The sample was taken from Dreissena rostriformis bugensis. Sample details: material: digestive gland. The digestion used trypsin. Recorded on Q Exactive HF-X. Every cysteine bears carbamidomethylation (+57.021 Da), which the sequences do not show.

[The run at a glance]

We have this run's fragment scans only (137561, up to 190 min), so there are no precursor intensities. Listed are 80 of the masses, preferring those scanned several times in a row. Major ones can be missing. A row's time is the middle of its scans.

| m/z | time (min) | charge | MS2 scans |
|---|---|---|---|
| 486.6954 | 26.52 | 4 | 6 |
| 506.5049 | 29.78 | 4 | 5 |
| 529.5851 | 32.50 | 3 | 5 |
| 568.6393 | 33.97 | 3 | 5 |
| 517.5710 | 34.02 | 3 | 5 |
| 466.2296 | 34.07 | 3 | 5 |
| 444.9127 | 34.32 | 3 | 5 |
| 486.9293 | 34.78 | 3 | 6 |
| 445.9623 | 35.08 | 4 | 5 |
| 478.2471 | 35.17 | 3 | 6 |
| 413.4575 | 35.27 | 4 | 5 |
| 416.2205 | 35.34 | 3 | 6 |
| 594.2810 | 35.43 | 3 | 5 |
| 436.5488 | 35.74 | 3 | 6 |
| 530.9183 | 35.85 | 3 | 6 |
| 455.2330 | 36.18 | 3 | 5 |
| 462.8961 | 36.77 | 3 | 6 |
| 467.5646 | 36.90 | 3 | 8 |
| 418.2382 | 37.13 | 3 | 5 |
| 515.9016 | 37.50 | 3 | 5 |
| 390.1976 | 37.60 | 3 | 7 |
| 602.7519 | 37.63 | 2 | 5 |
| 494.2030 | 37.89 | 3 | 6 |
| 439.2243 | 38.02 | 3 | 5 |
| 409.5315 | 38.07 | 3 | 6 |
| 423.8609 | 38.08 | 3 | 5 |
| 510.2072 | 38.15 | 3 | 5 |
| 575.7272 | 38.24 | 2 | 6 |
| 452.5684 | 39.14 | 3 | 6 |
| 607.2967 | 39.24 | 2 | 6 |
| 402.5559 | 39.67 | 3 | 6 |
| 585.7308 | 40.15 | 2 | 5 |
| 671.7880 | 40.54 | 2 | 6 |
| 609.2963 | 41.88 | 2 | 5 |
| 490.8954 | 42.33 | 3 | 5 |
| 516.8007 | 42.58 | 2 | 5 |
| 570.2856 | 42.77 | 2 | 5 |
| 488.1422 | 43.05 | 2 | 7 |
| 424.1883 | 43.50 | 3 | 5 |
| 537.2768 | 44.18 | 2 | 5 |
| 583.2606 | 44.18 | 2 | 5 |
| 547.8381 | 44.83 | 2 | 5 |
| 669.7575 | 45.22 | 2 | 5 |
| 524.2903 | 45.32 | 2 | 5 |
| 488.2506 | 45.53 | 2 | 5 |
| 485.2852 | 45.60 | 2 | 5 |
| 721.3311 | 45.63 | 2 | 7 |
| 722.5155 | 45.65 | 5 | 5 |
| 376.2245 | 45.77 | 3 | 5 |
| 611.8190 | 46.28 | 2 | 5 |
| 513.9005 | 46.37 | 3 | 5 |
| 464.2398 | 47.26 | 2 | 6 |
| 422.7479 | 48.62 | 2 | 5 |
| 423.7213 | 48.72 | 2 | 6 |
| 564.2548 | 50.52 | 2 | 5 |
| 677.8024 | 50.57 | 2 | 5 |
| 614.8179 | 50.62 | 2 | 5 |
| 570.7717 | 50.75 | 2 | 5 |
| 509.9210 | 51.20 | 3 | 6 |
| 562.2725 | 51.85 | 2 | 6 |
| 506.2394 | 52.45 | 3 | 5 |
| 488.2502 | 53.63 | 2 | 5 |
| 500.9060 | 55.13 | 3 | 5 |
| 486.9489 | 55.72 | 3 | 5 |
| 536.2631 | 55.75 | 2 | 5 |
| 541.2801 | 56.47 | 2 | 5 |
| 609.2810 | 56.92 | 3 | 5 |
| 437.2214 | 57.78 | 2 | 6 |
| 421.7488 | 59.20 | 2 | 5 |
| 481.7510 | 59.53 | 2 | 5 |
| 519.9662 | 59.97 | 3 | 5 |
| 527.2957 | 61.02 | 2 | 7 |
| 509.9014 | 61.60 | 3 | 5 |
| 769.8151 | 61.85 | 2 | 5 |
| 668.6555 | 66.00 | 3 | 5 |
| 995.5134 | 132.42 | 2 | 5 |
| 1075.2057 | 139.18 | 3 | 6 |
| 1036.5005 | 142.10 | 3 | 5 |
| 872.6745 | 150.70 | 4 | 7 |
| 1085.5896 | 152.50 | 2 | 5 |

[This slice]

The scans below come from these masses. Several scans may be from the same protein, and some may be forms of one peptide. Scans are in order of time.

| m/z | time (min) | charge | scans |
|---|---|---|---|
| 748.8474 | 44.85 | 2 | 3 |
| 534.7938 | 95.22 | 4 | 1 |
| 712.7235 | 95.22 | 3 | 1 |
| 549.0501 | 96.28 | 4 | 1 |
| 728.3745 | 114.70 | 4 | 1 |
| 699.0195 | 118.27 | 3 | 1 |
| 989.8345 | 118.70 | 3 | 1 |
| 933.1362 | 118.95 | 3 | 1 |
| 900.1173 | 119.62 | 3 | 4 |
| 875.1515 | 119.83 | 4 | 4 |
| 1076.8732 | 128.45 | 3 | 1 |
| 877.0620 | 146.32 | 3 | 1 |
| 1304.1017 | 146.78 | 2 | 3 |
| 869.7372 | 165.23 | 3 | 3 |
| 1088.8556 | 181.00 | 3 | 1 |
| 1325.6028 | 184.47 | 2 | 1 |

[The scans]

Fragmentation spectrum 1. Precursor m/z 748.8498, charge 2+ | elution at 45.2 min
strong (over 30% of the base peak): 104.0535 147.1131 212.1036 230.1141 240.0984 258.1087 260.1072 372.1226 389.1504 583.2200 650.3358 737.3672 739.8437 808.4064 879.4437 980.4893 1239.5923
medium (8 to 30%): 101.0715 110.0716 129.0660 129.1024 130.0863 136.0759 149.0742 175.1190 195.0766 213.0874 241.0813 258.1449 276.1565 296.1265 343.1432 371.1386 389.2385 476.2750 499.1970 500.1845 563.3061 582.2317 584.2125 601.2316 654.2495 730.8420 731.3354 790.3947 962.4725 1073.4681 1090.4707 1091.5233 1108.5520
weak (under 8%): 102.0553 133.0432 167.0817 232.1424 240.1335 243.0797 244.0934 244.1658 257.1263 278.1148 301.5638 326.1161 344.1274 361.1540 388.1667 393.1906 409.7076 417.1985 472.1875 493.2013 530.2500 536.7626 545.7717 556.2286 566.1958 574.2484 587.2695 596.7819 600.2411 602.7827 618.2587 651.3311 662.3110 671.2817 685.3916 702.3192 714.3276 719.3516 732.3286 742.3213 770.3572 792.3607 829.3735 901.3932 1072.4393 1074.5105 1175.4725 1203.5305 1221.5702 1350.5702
Proposed sequence: QEMQTAASSSSLEK
Probability correct: 0.99
Fragment assignments: 147.1131 (y1), 276.1565 (y2), 389.2385 (y3), 476.2750 (y4), 563.3061 (y5), 650.3358 (y6), 737.3672 (y7), 808.4064 (y8), 879.4437 (y9), 980.4893 (y10), 1108.5520 (y11), 1239.5923 (y12), 258.1087 (b2), 389.1504 (b3), 618.2587 (b5), 129.1024 (y1-H2O), 130.0863 (y1-NH3), 258.1449 (y2-H2O), 719.3516 (y7-H2O), 790.3947 (y8-H2O), 962.4725 (y10-H2O), 1091.5233 (y11-NH3), 545.7717 (y11-H2O++), 1221.5702 (y12-H2O), 240.0984 (b2-H2O), 241.0813 (b2-NH3), 371.1386 (b3-H2O), 372.1226 (b3-NH3), 499.1970 (b4-H2O), 500.1845 (b4-NH3), 600.2411 (b5-H2O), 601.2316 (b5-NH3), 671.2817 (b6-H2O), 742.3213 (b7-H2O), 1203.5305 (b12-H2O), 101.0715 (a1), 230.1141 (a2), 361.1540 (a3), 739.8437 (prec-H2O++), 260.1072 (int. MQ), 417.1985 (int. SSLE), 102.0553 (immonium E), 104.0535 (immonium M)

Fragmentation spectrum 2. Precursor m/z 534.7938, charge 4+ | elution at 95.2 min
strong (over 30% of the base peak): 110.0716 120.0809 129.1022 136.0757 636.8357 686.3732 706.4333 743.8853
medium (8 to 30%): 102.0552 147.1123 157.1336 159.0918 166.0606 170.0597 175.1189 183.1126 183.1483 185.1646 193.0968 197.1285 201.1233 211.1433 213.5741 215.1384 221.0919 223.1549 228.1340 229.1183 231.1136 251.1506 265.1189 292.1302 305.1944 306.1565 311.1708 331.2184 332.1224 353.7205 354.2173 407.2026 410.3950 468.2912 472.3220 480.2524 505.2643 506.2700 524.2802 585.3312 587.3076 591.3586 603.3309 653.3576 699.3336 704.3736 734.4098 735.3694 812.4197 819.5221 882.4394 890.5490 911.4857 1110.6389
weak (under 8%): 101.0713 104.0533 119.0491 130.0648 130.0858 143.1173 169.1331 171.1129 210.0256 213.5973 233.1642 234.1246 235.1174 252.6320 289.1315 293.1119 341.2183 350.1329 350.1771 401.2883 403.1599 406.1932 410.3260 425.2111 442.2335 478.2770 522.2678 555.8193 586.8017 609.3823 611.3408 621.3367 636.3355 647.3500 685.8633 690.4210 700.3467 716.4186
Proposed sequence: VSHTVPIYEGYALPHAILR
Probability correct: 0.99
Fragment assignments: 175.1189 (y1), 401.2883 (y3), 472.3220 (y4), 609.3823 (y5), 305.1944 (y5++), 706.4333 (y6), 353.7205 (y6++), 819.5221 (y7), 890.5490 (y8), 1110.6389 (y10), 555.8193 (y10++), 425.2111 (b4), 524.2802 (b5), 621.3367 (b6), 311.1708 (b6++), 734.4098 (b7), 611.3408 (y11-H2O++), 306.1565 (b3-H2O), 407.2026 (b4-H2O), 506.2700 (b5-H2O), 603.3309 (b6-H2O), 292.1302 (int. GYA), 332.1224 (int. YEG-H2O), 350.1329 (int. YEG), 406.1932 (int. IYE), 102.0552 (immonium E), 110.0716 (immonium H), 136.0757 (immonium Y)

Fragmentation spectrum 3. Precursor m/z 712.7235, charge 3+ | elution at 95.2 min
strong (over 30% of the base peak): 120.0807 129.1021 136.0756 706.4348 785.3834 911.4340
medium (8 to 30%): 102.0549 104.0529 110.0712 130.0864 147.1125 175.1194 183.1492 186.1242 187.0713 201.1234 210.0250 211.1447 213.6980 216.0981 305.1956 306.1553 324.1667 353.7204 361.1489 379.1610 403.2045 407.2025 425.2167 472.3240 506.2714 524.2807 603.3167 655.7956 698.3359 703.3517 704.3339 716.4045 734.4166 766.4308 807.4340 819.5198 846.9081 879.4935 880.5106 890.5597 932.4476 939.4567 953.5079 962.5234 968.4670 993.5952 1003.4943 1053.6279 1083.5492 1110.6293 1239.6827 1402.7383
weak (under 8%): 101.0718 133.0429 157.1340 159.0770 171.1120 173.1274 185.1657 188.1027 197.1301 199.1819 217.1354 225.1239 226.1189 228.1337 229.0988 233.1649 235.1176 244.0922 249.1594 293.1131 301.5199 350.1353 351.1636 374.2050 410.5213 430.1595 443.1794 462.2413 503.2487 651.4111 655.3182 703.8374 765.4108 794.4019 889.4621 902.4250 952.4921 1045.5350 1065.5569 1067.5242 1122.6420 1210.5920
Same neutral mass as scan 2, in a different charge state and at about the same time. The peaks in common include that scan's y1, y4, y5++, y6, y6++, y7, y8 and y10.
Proposed sequence: VSHTVPIYEGYALPHAILR
Probability correct: 0.99
Fragment assignments: 175.1194 (y1), 472.3240 (y4), 305.1956 (y5++), 706.4348 (y6), 353.7204 (y6++), 819.5198 (y7), 890.5597 (y8), 1053.6279 (y9), 1110.6293 (y10), 1239.6827 (y11), 1402.7383 (y12), 324.1667 (b3), 425.2167 (b4), 524.2807 (b5), 734.4166 (b7), 1083.5492 (b10), 306.1553 (b3-H2O), 407.2025 (b4-H2O), 506.2714 (b5-H2O), 603.3167 (b6-H2O), 716.4045 (b7-H2O), 1065.5569 (b10-H2O), 350.1353 (int. YEG), 374.2050 (int. PIY), 503.2487 (int. PIYE), 102.0549 (immonium E), 110.0712 (immonium H), 136.0756 (immonium Y)

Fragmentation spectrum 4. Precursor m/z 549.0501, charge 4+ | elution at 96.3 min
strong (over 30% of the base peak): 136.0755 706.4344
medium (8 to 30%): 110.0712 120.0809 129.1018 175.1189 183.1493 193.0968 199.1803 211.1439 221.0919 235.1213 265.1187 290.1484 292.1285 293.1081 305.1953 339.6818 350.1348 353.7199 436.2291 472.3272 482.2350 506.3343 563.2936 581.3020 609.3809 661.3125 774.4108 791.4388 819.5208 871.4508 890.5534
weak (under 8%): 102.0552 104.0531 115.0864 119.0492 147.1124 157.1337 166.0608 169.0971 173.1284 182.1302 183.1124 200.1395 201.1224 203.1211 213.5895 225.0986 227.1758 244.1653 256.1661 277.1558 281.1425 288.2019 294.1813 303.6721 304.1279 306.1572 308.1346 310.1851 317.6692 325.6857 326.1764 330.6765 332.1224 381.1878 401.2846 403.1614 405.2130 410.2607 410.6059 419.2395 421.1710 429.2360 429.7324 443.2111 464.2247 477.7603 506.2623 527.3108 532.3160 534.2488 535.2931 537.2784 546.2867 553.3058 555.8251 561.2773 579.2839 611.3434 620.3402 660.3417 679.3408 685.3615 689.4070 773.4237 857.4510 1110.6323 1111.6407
Relative to scan 3, this peptide measures about 57.02 Da heavier. Shared peaks include scan 3's y1, y4, y5++, y6, y6++, y7, y8 and y10. Shifted by that mass: that scan's b3 to 381.1878 (b4 here), b4 to 482.2350 (b5 here), b5 to 581.3020 (b6 here), b7 to 791.4388 (b8 here).
Proposed sequence: GVSHTVPIYEGYALPHAILR
Probability correct: 0.99
Fragment assignments: 175.1189 (y1), 288.2019 (y2), 401.2846 (y3), 472.3272 (y4), 609.3809 (y5), 305.1953 (y5++), 706.4344 (y6), 353.7199 (y6++), 819.5208 (y7), 410.2607 (y7++), 890.5534 (y8), 527.3108 (y9++), 1110.6323 (y10), 555.8251 (y10++), 620.3402 (y11++), 381.1878 (b4), 482.2350 (b5), 581.3020 (b6), 339.6818 (b7++), 791.4388 (b8), 477.7603 (b9++), 689.4070 (y6-NH3), 611.3434 (y11-H2O++), 464.2247 (b5-H2O), 563.2936 (b6-H2O), 660.3417 (b7-H2O), 330.6765 (b7-H2O++), 773.4237 (b8-H2O), 129.1018 (a2), 553.3058 (a6), 173.1284 (int. TV-CO), 183.1124 (int. TV-H2O), 183.1493 (int. PI-CO), 193.0968 (int. GY-CO), 199.1803 (int. IL-CO), 201.1224 (int. TV), 211.1439 (int. PI), 221.0919 (int. GY), 225.0986 (int. SH), 227.1758 (int. IL), 277.1558 (int. IY), 292.1285 (int. GYA), 306.1572 (int. PHA), 332.1224 (int. YEG-H2O), 350.1348 (int. YEG), 405.2130 (int. GYAL), 419.2395 (int. ALPH), 421.1710 (int. EGYA), 102.0552 (immonium E), 110.0712 (immonium H), 136.0755 (immonium Y), 1111.6407 (y10 M+1)

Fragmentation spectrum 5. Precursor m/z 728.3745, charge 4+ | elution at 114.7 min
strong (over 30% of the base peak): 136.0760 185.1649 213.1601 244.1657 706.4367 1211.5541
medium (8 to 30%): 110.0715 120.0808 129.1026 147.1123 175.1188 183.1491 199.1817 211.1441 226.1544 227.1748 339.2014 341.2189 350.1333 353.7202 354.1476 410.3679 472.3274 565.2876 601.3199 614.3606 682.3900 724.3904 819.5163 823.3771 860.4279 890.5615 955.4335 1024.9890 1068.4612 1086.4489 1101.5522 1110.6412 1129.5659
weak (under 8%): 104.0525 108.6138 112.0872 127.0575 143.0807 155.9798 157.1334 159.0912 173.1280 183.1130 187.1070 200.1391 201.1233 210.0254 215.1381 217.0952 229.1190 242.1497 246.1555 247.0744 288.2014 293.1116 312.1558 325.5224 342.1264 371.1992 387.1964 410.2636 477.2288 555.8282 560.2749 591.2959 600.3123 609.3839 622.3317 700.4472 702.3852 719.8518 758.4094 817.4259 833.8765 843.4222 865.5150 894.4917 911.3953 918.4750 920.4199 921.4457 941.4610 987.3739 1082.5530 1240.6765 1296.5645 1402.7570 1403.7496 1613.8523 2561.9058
Compared with scan 4, the neutral mass is about 717.30 Da heavier. Recurring here: scan 4's y5, y6, y6++, y7, y7++, y8, y10 and y10++.
Proposed sequence: IVMDSGDGVSHTVPIYEGYALPHAILR
Probability correct: 0.90
Fragment assignments: 175.1188 (y1), 288.2014 (y2), 472.3274 (y4), 609.3839 (y5), 706.4367 (y6), 353.7202 (y6++), 819.5163 (y7), 410.2636 (y7++), 890.5615 (y8), 1110.6412 (y10), 555.8282 (y10++), 1402.7570 (y12), 758.4094 (y13++), 213.1601 (b2), 920.4199 (b18-H2O++), 185.1649 (a2), 350.1333 (int. YEG), 560.2749 (int. PIYEG), 104.0525 (immonium M), 110.0715 (immonium H), 112.0872 (immonium R-NH3), 136.0760 (immonium Y), 1403.7496 (y12 M+1)

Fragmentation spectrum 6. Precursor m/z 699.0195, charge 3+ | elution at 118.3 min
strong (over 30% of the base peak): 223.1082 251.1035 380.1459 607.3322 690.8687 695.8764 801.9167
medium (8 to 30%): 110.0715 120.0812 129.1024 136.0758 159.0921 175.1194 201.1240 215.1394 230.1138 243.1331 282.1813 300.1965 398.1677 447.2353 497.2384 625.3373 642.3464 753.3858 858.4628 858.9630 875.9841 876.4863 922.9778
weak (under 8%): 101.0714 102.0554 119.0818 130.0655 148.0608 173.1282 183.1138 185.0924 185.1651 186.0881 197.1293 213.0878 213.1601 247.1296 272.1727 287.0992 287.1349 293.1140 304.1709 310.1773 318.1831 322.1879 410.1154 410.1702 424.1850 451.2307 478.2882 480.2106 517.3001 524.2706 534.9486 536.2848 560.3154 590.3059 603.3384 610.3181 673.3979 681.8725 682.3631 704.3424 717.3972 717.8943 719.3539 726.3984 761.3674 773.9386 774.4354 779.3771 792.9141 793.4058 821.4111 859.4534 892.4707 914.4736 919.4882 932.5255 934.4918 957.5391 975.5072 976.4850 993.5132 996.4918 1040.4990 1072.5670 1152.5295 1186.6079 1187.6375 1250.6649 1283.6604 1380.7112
Proposed sequence: SYELPDGQVITIGN(deam)ERFR
Probability correct: 0.99
Fragment assignments: 175.1194 (y1), 322.1879 (y2), 478.2882 (y3), 607.3322 (y4), 304.1709 (y4++), 779.3771 (y6), 892.4707 (y7), 993.5132 (y8), 603.3384 (y10++), 695.8764 (y12++), 753.3858 (y13++), 801.9167 (y14++), 858.4628 (y15++), 922.9778 (y16++), 251.1035 (b2), 380.1459 (b3), 590.3059 (y4-NH3), 704.3424 (y5-H2O), 761.3674 (y6-H2O), 975.5072 (y8-H2O), 976.4850 (y8-NH3), 792.9141 (y14-H2O++), 793.4058 (y14-NH3++), 914.4736 (y16-NH3++), 223.1082 (a2), 185.0924 (int. PD-CO), 185.1651 (int. VI-CO), 186.0881 (int. GQ), 197.1293 (int. IT-H2O), 213.0878 (int. PD), 213.1601 (int. VI), 215.1394 (int. IT), 243.1331 (int. EL), 293.1140 (int. YE), 398.1677 (int. PDGQ), 497.2384 (int. PDGQV), 610.3181 (int. PDGQVI), 101.0714 (immonium Q), 102.0554 (immonium E), 120.0812 (immonium F), 136.0758 (immonium Y), 858.9630 (y15++ M+1)

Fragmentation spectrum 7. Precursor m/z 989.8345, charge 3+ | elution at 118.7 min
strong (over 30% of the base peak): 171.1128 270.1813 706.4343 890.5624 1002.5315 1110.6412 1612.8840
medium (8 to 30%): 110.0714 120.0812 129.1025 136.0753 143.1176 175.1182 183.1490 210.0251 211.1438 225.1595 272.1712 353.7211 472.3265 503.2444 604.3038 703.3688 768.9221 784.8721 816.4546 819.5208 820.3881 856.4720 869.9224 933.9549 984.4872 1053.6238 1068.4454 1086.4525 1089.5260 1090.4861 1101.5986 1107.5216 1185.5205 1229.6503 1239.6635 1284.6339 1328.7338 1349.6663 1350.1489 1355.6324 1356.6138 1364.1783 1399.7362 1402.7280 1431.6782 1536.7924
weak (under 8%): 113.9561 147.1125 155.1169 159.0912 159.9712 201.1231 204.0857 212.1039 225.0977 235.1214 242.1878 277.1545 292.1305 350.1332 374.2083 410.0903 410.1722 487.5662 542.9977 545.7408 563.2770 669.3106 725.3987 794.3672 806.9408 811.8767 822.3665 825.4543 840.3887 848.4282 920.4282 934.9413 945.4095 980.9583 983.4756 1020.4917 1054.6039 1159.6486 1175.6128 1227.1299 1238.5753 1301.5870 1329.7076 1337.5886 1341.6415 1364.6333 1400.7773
Against scan 5, this peptide measures about 57.01 Da heavier. Shared peaks include that scan's y1, y4, y6, y6++, y7, y8, y10 and y12.
Proposed sequence: GIVMDSGDGVSHTVPIYEGYALPHAILR
Probability correct: 0.90
Fragment assignments: 175.1182 (y1), 472.3265 (y4), 706.4343 (y6), 353.7211 (y6++), 819.5208 (y7), 890.5624 (y8), 1053.6238 (y9), 1110.6412 (y10), 1239.6635 (y11), 1402.7280 (y12), 1612.8840 (y14), 806.9408 (y14++), 856.4720 (y15++), 1349.6663 (y25++), 171.1128 (b2), 270.1813 (b3), 1355.6324 (b14), 669.3106 (b14-H2O++), 920.4282 (b18-H2O++), 143.1176 (a2), 242.1878 (a3), 183.1490 (int. PI-CO), 201.1231 (int. TV), 211.1438 (int. PI), 225.0977 (int. SH), 277.1545 (int. IY), 292.1305 (int. GYA), 350.1332 (int. YEG), 374.2083 (int. PIY), 110.0714 (immonium H), 136.0753 (immonium Y)

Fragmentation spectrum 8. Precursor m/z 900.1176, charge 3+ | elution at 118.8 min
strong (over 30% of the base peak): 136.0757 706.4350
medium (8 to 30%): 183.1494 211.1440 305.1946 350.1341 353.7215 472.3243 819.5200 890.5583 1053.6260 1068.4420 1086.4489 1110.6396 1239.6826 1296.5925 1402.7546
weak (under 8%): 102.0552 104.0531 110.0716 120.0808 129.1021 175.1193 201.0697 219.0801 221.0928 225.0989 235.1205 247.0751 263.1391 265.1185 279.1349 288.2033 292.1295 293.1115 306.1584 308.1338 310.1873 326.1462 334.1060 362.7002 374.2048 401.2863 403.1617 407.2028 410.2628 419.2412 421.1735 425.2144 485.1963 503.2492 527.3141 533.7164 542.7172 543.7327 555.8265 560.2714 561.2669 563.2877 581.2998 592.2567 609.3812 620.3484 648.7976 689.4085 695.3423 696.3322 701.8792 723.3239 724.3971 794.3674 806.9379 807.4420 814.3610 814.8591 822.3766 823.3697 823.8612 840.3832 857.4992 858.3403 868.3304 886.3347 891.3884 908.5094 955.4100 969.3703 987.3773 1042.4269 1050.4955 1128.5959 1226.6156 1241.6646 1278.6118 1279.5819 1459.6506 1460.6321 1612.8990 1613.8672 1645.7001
Relative to scan 5, this peptide measures about 212.14 Da lighter. Shared peaks include that scan's y6, y6++, y7, y7++, y8, y10, y10++ and y12.
Proposed sequence: MDSGDGVSHTVPIYEGYALPHAILR
Probability correct: 0.99
Fragment assignments: 175.1193 (y1), 288.2033 (y2), 401.2863 (y3), 472.3243 (y4), 609.3812 (y5), 305.1946 (y5++), 706.4350 (y6), 353.7215 (y6++), 819.5200 (y7), 410.2628 (y7++), 890.5583 (y8), 1053.6260 (y9), 527.3141 (y9++), 1110.6396 (y10), 555.8265 (y10++), 1239.6826 (y11), 620.3484 (y11++), 1402.7546 (y12), 701.8792 (y12++), 1612.8990 (y14), 806.9379 (y14++), 247.0751 (b2), 334.1060 (b3), 886.3347 (b9), 987.3773 (b10), 1086.4489 (b11), 543.7327 (b11++), 592.2567 (b12++), 1296.5925 (b13), 648.7976 (b13++), 1459.6506 (b14), 1645.7001 (b16), 823.3697 (b16++), 689.4085 (y6-NH3), 868.3304 (b9-H2O), 969.3703 (b10-H2O), 485.1963 (b10-H2O++), 1068.4420 (b11-H2O), 814.3610 (b16-H2O++), 219.0801 (a2), 858.3403 (a9), 183.1494 (int. PI-CO), 211.1440 (int. PI), 221.0928 (int. GY), 225.0989 (int. SH), 235.1205 (int. PH), 265.1185 (int. YE-CO), 292.1295 (int. GYA), 293.1115 (int. YE), 306.1584 (int. PHA), 308.1338 (int. SHT-H2O), 326.1462 (int. SHT), 350.1341 (int. YEG), 374.2048 (int. PIY), 419.2412 (int. ALPH), 421.1735 (int. EGYA), 425.2144 (int. VSHT), 503.2492 (int. PIYE), 560.2714 (int. PIYEG), 102.0552 (immonium E), 104.0531 (immonium M), 110.0716 (immonium H), 136.0757 (immonium Y), 807.4420 (y14++ M+1), 814.8591 (b16-H2O++ M+1)

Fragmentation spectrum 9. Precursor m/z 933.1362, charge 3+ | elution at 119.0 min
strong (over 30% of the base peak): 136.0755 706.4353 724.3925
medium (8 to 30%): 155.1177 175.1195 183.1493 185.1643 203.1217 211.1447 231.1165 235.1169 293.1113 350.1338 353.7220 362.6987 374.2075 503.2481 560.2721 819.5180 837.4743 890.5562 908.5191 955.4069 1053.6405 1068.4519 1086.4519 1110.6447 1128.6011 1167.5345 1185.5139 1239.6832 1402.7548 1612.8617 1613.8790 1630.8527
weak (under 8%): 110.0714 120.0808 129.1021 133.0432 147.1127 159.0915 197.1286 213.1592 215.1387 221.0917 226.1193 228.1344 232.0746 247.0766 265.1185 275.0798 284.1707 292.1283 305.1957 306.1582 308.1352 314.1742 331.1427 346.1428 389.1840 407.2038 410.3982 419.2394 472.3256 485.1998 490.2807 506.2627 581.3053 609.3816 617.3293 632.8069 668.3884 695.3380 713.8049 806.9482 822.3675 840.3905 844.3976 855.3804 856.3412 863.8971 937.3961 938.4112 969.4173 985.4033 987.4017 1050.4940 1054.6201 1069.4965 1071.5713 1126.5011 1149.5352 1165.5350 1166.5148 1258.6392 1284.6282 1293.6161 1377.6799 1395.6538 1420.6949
Compared with scan 8, this peptide measures about 99.06 Da heavier. Shared peaks include scan 8's y6, y6++, y7, y8, y10, y11, y12 and y14++. Moved by the same mass: that scan's b9 to 985.4033 (b10 here), b10 to 1086.4519 (b11 here), b11 to 1185.5139 (b12 here), b13 to 1395.6538 (b14 here).
Proposed sequence: VMDSGDGVSHTVPIYEGYALPHAILR
Probability correct: 0.99
Fragment assignments: 175.1195 (y1), 472.3256 (y4), 609.3816 (y5), 305.1957 (y5++), 706.4353 (y6), 353.7220 (y6++), 819.5180 (y7), 890.5562 (y8), 1110.6447 (y10), 1239.6832 (y11), 1402.7548 (y12), 1612.8617 (y14), 806.9482 (y14++), 231.1165 (b2), 346.1428 (b3), 985.4033 (b10), 1086.4519 (b11), 1185.5139 (b12), 1395.6538 (b14), 844.3976 (b16++), 1068.4519 (b11-H2O), 863.8971 (b17-H2O++), 203.1217 (a2), 183.1493 (int. PI-CO), 197.1286 (int. VP), 211.1447 (int. PI), 221.0917 (int. GY), 235.1169 (int. PH), 247.0766 (int. MD), 265.1185 (int. YE-CO), 292.1283 (int. GYA), 293.1113 (int. YE), 306.1582 (int. PHA), 350.1338 (int. YEG), 374.2075 (int. PIY), 419.2394 (int. ALPH), 503.2481 (int. PIYE), 560.2721 (int. PIYEG), 110.0714 (immonium H), 136.0755 (immonium Y)

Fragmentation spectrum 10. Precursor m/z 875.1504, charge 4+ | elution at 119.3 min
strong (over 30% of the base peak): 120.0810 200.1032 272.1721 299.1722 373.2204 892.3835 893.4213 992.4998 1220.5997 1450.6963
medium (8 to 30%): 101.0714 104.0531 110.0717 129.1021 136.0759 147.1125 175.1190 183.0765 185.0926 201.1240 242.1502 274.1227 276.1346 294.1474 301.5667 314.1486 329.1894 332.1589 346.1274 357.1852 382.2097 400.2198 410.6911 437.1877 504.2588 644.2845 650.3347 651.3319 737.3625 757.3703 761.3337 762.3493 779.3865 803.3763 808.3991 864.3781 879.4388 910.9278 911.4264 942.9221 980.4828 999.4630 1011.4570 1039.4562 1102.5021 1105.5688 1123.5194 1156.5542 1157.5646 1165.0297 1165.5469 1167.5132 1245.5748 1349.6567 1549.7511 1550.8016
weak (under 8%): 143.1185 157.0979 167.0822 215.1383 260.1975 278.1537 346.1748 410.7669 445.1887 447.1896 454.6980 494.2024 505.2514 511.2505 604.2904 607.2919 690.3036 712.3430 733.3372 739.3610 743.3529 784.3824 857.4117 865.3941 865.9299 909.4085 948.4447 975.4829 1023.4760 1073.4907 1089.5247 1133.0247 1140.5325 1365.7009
Proposed sequence: FRCPEAMFQPSFLGMESAGIHETTYNSIM(ox)K at M+2
Probability correct: 0.90
Fragment assignments: 147.1125 (y1), 294.1474 (y2), 1102.5021 (y9), 784.3824 (y14++), 942.9221 (y17++), 999.4630 (y18++), 1165.0297 (y21++), 1011.4570 (y27+++), 690.3036 (b5), 761.3337 (b6), 892.3835 (b7), 1039.4562 (b8), 1167.5132 (b9), 129.1021 (y1-H2O), 276.1346 (y2-H2O), 1549.7511 (y14-H2O), 910.9278 (y17-CH4SO++), 1156.5542 (y21-NH3++), 447.1896 (b3-NH3), 864.3781 (a7), 242.1502 (int. AGI), 314.1486 (int. PSF-H2O), 332.1589 (int. PSF), 101.0714 (immonium Q), 104.0531 (immonium M), 110.0717 (immonium H), 120.0810 (immonium F), 136.0759 (immonium Y), 911.4264 (y17-CH4SO++ M+1)

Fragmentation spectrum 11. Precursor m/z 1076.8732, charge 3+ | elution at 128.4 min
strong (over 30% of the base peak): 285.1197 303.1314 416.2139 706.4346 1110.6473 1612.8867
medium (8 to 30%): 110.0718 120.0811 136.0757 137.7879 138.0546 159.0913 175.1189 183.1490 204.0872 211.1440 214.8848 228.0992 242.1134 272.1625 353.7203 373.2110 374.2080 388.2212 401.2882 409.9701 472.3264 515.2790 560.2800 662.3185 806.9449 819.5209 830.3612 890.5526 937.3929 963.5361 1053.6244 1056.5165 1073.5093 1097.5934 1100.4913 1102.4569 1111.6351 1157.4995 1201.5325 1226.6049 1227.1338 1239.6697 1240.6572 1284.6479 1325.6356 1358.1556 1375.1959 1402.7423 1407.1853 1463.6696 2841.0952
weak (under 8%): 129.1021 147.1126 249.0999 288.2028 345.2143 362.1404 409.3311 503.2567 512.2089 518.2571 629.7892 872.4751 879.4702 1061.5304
Against scan 7, this peptide measures about 261.12 Da heavier. Recurring here: that scan's y7, y8, y9, y10, y11, y12, y14 and y14++.
Proposed sequence: (carb)-TTGIVM(ox)DSGDGVSHTVPIYEGYALPHAILR
Probability correct: 0.90
Fragment assignments: 175.1189 (y1), 288.2028 (y2), 401.2882 (y3), 472.3264 (y4), 706.4346 (y6), 353.7203 (y6++), 819.5209 (y7), 890.5526 (y8), 1053.6244 (y9), 1110.6473 (y10), 1239.6697 (y11), 1402.7423 (y12), 1612.8867 (y14), 806.9449 (y14++), 1407.1853 (y26++), 303.1314 (b3), 416.2139 (b4), 515.2790 (b5), 662.3185 (b6), 345.2143 (y6-NH3++), 1375.1959 (y26-CH4SO++), 228.0992 (b2-H2O), 285.1197 (b3-H2O), 388.2212 (a4), 183.1490 (int. PI-CO), 211.1440 (int. PI), 272.1625 (int. TGI), 362.1404 (int. VM(ox)D), 374.2080 (int. PIY), 110.0718 (immonium H), 136.0757 (immonium Y)

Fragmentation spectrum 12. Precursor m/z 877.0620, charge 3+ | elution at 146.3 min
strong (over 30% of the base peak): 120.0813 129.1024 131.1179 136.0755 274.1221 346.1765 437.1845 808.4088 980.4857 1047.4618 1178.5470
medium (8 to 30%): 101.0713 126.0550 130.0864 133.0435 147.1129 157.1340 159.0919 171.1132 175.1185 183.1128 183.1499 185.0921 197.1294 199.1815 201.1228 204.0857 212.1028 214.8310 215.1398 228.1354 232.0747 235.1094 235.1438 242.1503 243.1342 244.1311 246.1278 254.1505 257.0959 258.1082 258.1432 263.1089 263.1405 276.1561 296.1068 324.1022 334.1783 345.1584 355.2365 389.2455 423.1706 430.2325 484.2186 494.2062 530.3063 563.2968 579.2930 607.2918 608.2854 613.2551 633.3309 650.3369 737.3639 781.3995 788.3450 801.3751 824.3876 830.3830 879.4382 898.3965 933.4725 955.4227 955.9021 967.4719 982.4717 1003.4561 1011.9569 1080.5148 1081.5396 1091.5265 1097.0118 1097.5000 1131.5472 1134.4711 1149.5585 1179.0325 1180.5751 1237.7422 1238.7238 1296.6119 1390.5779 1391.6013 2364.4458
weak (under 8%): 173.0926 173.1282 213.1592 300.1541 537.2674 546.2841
Relative to scan 1, the neutral mass is about 1132.48 Da heavier. Shared peaks include scan 1's y2, y3, y5, y6, y7, y8, y9 and y10. Moved by the same mass: that scan's b2 to 1390.5779 (b11 here).
Proposed sequence: LCYVALDFEQEMQTAASSSSLEK with a sodium ion in place of a proton (+21.982 Da); the site is not settled
Probability correct: 0.90
Fragment assignments: 147.1129 (y1), 276.1561 (y2), 389.2455 (y3), 563.2968 (y5), 650.3369 (y6), 737.3639 (y7), 808.4088 (y8), 879.4382 (y9), 980.4857 (y10), 955.4227 (y17++), 1011.9569 (y18++), 1047.4618 (y19++), 1097.0118 (y20++), 1178.5470 (y21++), 274.1221 (b2), 437.1845 (b3), 607.2918 (b5), 982.4717 (b8), 1390.5779 (b11), 129.1024 (y1-H2O), 130.0864 (y1-NH3), 258.1432 (y2-H2O), 546.2841 (y5-NH3), 1091.5265 (y11-NH3), 1003.4561 (y18-NH3++), 246.1278 (a2), 579.2930 (a5), 171.1132 (int. VA), 173.0926 (int. TA), 173.1282 (int. SL-CO), 183.1128 (int. SL-H2O), 201.1228 (int. SL), 215.1398 (int. LE-CO), 235.1438 (int. YV-CO), 243.1342 (int. LE), 244.1311 (int. TAA), 258.1082 (int. QE), 263.1405 (int. YV), 296.1068 (int. CY-CO), 300.1541 (int. ALD), 324.1022 (int. CY), 334.1783 (int. YVA), 423.1706 (int. CYV), 494.2062 (int. CYVA), 101.0713 (immonium Q), 120.0813 (immonium F), 133.0435 (immonium C(cam)), 136.0755 (immonium Y)

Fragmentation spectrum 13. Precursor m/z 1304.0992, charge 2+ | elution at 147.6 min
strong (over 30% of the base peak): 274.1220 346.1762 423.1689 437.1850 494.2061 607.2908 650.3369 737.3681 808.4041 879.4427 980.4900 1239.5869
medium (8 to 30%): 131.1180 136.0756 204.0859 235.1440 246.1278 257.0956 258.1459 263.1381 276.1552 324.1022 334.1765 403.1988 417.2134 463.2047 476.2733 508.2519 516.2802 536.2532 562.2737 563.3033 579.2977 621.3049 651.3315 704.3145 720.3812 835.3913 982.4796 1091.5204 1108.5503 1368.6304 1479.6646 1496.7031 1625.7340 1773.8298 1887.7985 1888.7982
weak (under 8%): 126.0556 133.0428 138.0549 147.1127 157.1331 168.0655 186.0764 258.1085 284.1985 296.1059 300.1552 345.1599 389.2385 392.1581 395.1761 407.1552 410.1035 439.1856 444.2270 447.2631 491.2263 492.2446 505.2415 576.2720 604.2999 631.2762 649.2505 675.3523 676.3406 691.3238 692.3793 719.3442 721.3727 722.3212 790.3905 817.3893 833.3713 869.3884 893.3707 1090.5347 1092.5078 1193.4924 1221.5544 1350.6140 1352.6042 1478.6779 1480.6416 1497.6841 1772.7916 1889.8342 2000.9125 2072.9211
Relative to scan 12, the neutral mass is about 21.98 Da lighter. Shared peaks include that scan's y2, y3, y5, y6, y7, y8, y9 and y10.
Proposed sequence: LCYVALDFEQEMQTAASSSSLEK
Probability correct: 0.99
Fragment assignments: 147.1127 (y1), 276.1552 (y2), 389.2385 (y3), 476.2733 (y4), 563.3033 (y5), 650.3369 (y6), 737.3681 (y7), 808.4041 (y8), 879.4427 (y9), 980.4900 (y10), 1108.5503 (y11), 1496.7031 (y14), 1625.7340 (y15), 1772.7916 (y16), 2000.9125 (y18), 274.1220 (b2), 437.1850 (b3), 536.2532 (b4), 607.2908 (b5), 720.3812 (b6), 982.4796 (b8), 258.1459 (y2-H2O), 790.3905 (y8-H2O), 1090.5347 (y11-H2O), 1091.5204 (y11-NH3), 1478.6779 (y14-H2O), 1479.6646 (y14-NH3), 817.3893 (b7-H2O), 1221.5544 (b10-H2O), 1350.6140 (b11-H2O), 246.1278 (a2), 579.2977 (a5), 692.3793 (a6), 235.1440 (int. YV-CO), 258.1085 (int. EQ), 263.1381 (int. YV), 284.1985 (int. VAL), 296.1059 (int. CY-CO), 300.1552 (int. ALD), 324.1022 (int. CY), 334.1765 (int. YVA), 423.1689 (int. CYV), 447.2631 (int. YVAL), 494.2061 (int. CYVA), 133.0428 (immonium C(cam)), 136.0756 (immonium Y)

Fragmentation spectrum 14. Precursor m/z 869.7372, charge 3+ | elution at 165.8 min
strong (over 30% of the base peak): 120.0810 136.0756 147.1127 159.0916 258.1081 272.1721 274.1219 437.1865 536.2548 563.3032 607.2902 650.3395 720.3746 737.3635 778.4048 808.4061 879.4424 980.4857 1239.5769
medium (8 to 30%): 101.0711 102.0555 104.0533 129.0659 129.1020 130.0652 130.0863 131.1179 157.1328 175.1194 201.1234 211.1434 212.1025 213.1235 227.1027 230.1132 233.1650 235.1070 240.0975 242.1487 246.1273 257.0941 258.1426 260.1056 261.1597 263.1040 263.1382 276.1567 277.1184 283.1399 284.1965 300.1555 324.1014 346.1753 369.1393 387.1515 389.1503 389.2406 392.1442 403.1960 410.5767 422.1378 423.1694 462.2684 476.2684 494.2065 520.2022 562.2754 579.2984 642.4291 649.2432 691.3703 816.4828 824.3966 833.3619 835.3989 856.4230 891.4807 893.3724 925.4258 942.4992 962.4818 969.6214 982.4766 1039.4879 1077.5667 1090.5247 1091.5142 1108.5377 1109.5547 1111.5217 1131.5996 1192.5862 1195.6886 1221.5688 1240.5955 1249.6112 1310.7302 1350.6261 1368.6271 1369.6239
The same neutral mass as scan 13, in a different charge state, but 18 min later. Shared peaks include that scan's y4, y5, y6, y7, y8, y9, y10 and y11.
Proposed sequence: LCYVALDFEQEMQTAASSSSLEK
Probability correct: 0.99
Fragment assignments: 147.1127 (y1), 276.1567 (y2), 389.2406 (y3), 476.2684 (y4), 563.3032 (y5), 650.3395 (y6), 737.3635 (y7), 808.4061 (y8), 879.4424 (y9), 980.4857 (y10), 1108.5377 (y11), 274.1219 (b2), 437.1865 (b3), 536.2548 (b4), 607.2902 (b5), 720.3746 (b6), 835.3989 (b7), 982.4766 (b8), 1111.5217 (b9), 1239.5769 (b10), 1368.6271 (b11), 129.1020 (y1-H2O), 130.0863 (y1-NH3), 258.1426 (y2-H2O), 962.4818 (y10-H2O), 1090.5247 (y11-H2O), 1091.5142 (y11-NH3), 1221.5688 (b10-H2O), 1350.6261 (b11-H2O), 246.1273 (a2), 579.2984 (a5), 201.1234 (int. SL), 212.1025 (int. QT-H2O), 230.1132 (int. QT), 235.1070 (int. DF-CO), 240.0975 (int. EQ-H2O), 258.1081 (int. EQ), 260.1056 (int. MQ), 263.1040 (int. DF), 263.1382 (int. YV), 277.1184 (int. FE), 284.1965 (int. VAL), 300.1555 (int. ALD), 324.1014 (int. CY), 369.1393 (int. EQE-H2O), 387.1515 (int. EQE), 389.1503 (int. QEM), 392.1442 (int. DFE), 423.1694 (int. CYV), 494.2065 (int. CYVA), 520.2022 (int. DFEQ), 101.0711 (immonium Q), 102.0555 (immonium E), 104.0533 (immonium M), 120.0810 (immonium F), 136.0756 (immonium Y), 1369.6239 (b11 M+1)

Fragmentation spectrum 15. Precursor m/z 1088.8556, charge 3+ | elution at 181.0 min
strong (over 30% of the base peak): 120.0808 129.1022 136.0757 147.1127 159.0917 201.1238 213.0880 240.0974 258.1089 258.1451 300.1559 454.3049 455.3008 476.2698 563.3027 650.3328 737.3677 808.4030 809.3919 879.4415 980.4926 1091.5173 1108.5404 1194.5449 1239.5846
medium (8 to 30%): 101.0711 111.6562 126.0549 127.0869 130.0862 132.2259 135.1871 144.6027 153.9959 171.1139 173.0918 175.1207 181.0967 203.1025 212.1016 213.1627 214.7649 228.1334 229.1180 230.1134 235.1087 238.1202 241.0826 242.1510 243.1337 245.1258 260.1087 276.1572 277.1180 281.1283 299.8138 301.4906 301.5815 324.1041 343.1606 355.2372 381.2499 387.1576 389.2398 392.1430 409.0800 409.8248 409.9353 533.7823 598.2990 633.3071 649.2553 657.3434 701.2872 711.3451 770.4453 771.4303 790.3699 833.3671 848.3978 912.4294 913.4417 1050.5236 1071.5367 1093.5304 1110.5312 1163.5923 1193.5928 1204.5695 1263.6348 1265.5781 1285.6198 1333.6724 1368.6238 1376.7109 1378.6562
Proposed sequence: unassigned

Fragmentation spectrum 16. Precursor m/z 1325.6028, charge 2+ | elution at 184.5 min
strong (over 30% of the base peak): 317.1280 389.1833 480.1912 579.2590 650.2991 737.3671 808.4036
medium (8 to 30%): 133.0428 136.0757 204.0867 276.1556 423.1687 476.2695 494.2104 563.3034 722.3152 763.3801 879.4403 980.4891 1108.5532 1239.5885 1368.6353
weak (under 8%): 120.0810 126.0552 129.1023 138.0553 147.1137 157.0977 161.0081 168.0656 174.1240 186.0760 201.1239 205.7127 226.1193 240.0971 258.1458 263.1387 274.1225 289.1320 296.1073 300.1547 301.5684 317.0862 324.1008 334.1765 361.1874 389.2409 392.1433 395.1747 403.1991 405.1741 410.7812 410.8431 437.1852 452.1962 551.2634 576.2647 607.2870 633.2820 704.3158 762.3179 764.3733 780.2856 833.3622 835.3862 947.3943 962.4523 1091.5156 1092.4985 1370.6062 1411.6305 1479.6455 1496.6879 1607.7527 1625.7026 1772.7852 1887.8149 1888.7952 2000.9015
Relative to scan 14, this peptide measures about 43.00 Da heavier. Shared peaks include that scan's y3, y4, y5, y7, y8, y9, y10 and y11. Shifted by that mass: scan 14's b2 to 317.1280, b3 to 480.1912, b4 to 579.2590, b5 to 650.2991, b6 to 763.3801.
Proposed sequence: (carb)-LCYVALDFEQEMQTAASSSSLEK
Probability correct: 0.90
Fragment assignments: 147.1137 (y1), 276.1556 (y2), 389.2409 (y3), 476.2695 (y4), 563.3034 (y5), 737.3671 (y7), 808.4036 (y8), 879.4403 (y9), 980.4891 (y10), 1108.5532 (y11), 1239.5885 (y12), 1368.6353 (y13), 1496.6879 (y14), 1772.7852 (y16), 1887.8149 (y17), 157.0977 (b1), 317.1280 (b2), 480.1912 (b3), 579.2590 (b4), 650.2991 (b5), 763.3801 (b6), 1411.6305 (b11), 2000.9015 (b17), 258.1458 (y2-H2O), 1091.5156 (y11-NH3), 1479.6455 (y14-NH3), 129.1023 (a1), 289.1320 (a2), 452.1962 (a3), 551.2634 (a4), 201.1239 (int. SL), 263.1387 (int. YV), 296.1073 (int. CY-CO), 300.1547 (int. ALD), 324.1008 (int. CY), 334.1765 (int. YVA), 392.1433 (int. DFE), 405.1741 (int. FEQ), 423.1687 (int. CYV), 494.2104 (int. CYVA), 120.0810 (immonium F), 133.0428 (immonium C(cam)), 136.0757 (immonium Y)

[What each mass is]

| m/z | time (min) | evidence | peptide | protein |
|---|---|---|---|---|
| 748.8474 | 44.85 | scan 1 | QEMQTAASSSSLEK | Uncharacterized protein (A0A9D4L125) |
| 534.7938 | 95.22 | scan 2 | VSHTVPIYEGYALPHAILR | Uncharacterized protein (A0A9D4L125) |
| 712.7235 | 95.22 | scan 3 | VSHTVPIYEGYALPHAILR | Uncharacterized protein (A0A9D4L125) |
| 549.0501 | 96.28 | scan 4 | GVSHTVPIYEGYALPHAILR | Uncharacterized protein (A0A9D4L125) |
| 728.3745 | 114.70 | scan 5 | IVMDSGDGVSHTVPIYEGYALPHAILR | Uncharacterized protein (A0A9D4L125) |
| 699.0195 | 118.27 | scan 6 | SYELPDGQVITIGN(deam)ERFR | Uncharacterized protein (A0A9D4L125) |
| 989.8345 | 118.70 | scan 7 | GIVMDSGDGVSHTVPIYEGYALPHAILR | Uncharacterized protein (A0A9D4L125) |
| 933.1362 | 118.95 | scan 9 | VMDSGDGVSHTVPIYEGYALPHAILR | Uncharacterized protein (A0A9D4L125) |
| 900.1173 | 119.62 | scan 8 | MDSGDGVSHTVPIYEGYALPHAILR | Uncharacterized protein (A0A9D4L125) |
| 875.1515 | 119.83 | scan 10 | FRCPEAMFQPSFLGMESAGIHETTYNSIM(ox)K at M+2 | Uncharacterized protein (A0A9D4L125) |
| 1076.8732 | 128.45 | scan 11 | (carb)-TTGIVM(ox)DSGDGVSHTVPIYEGYALPHAILR | Uncharacterized protein (A0A9D4L125) |
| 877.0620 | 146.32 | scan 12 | LCYVALDFEQEMQTAASSSSLEK, carrying a sodium ion in place of a proton (+21.982 Da) at an undetermined site | Uncharacterized protein (A0A9D4L125) |
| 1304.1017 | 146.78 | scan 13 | LCYVALDFEQEMQTAASSSSLEK | Uncharacterized protein (A0A9D4L125) |
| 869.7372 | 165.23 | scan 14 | LCYVALDFEQEMQTAASSSSLEK | Uncharacterized protein (A0A9D4L125) |
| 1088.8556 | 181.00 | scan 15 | unlabelled | - |
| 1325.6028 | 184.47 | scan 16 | (carb)-LCYVALDFEQEMQTAASSSSLEK | Uncharacterized protein (A0A9D4L125) |

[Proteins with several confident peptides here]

- Scans 1, 2, 3, 4, 5, 6, 7, 8, 9, 10, 11, 12, 13, 14 and 16: 11 peptides of Uncharacterized protein (DPMN_090898, A0A9D4L125, Dreissena polymorpha). These scans cover residues 161-190 and 229-297 of its 388 residues.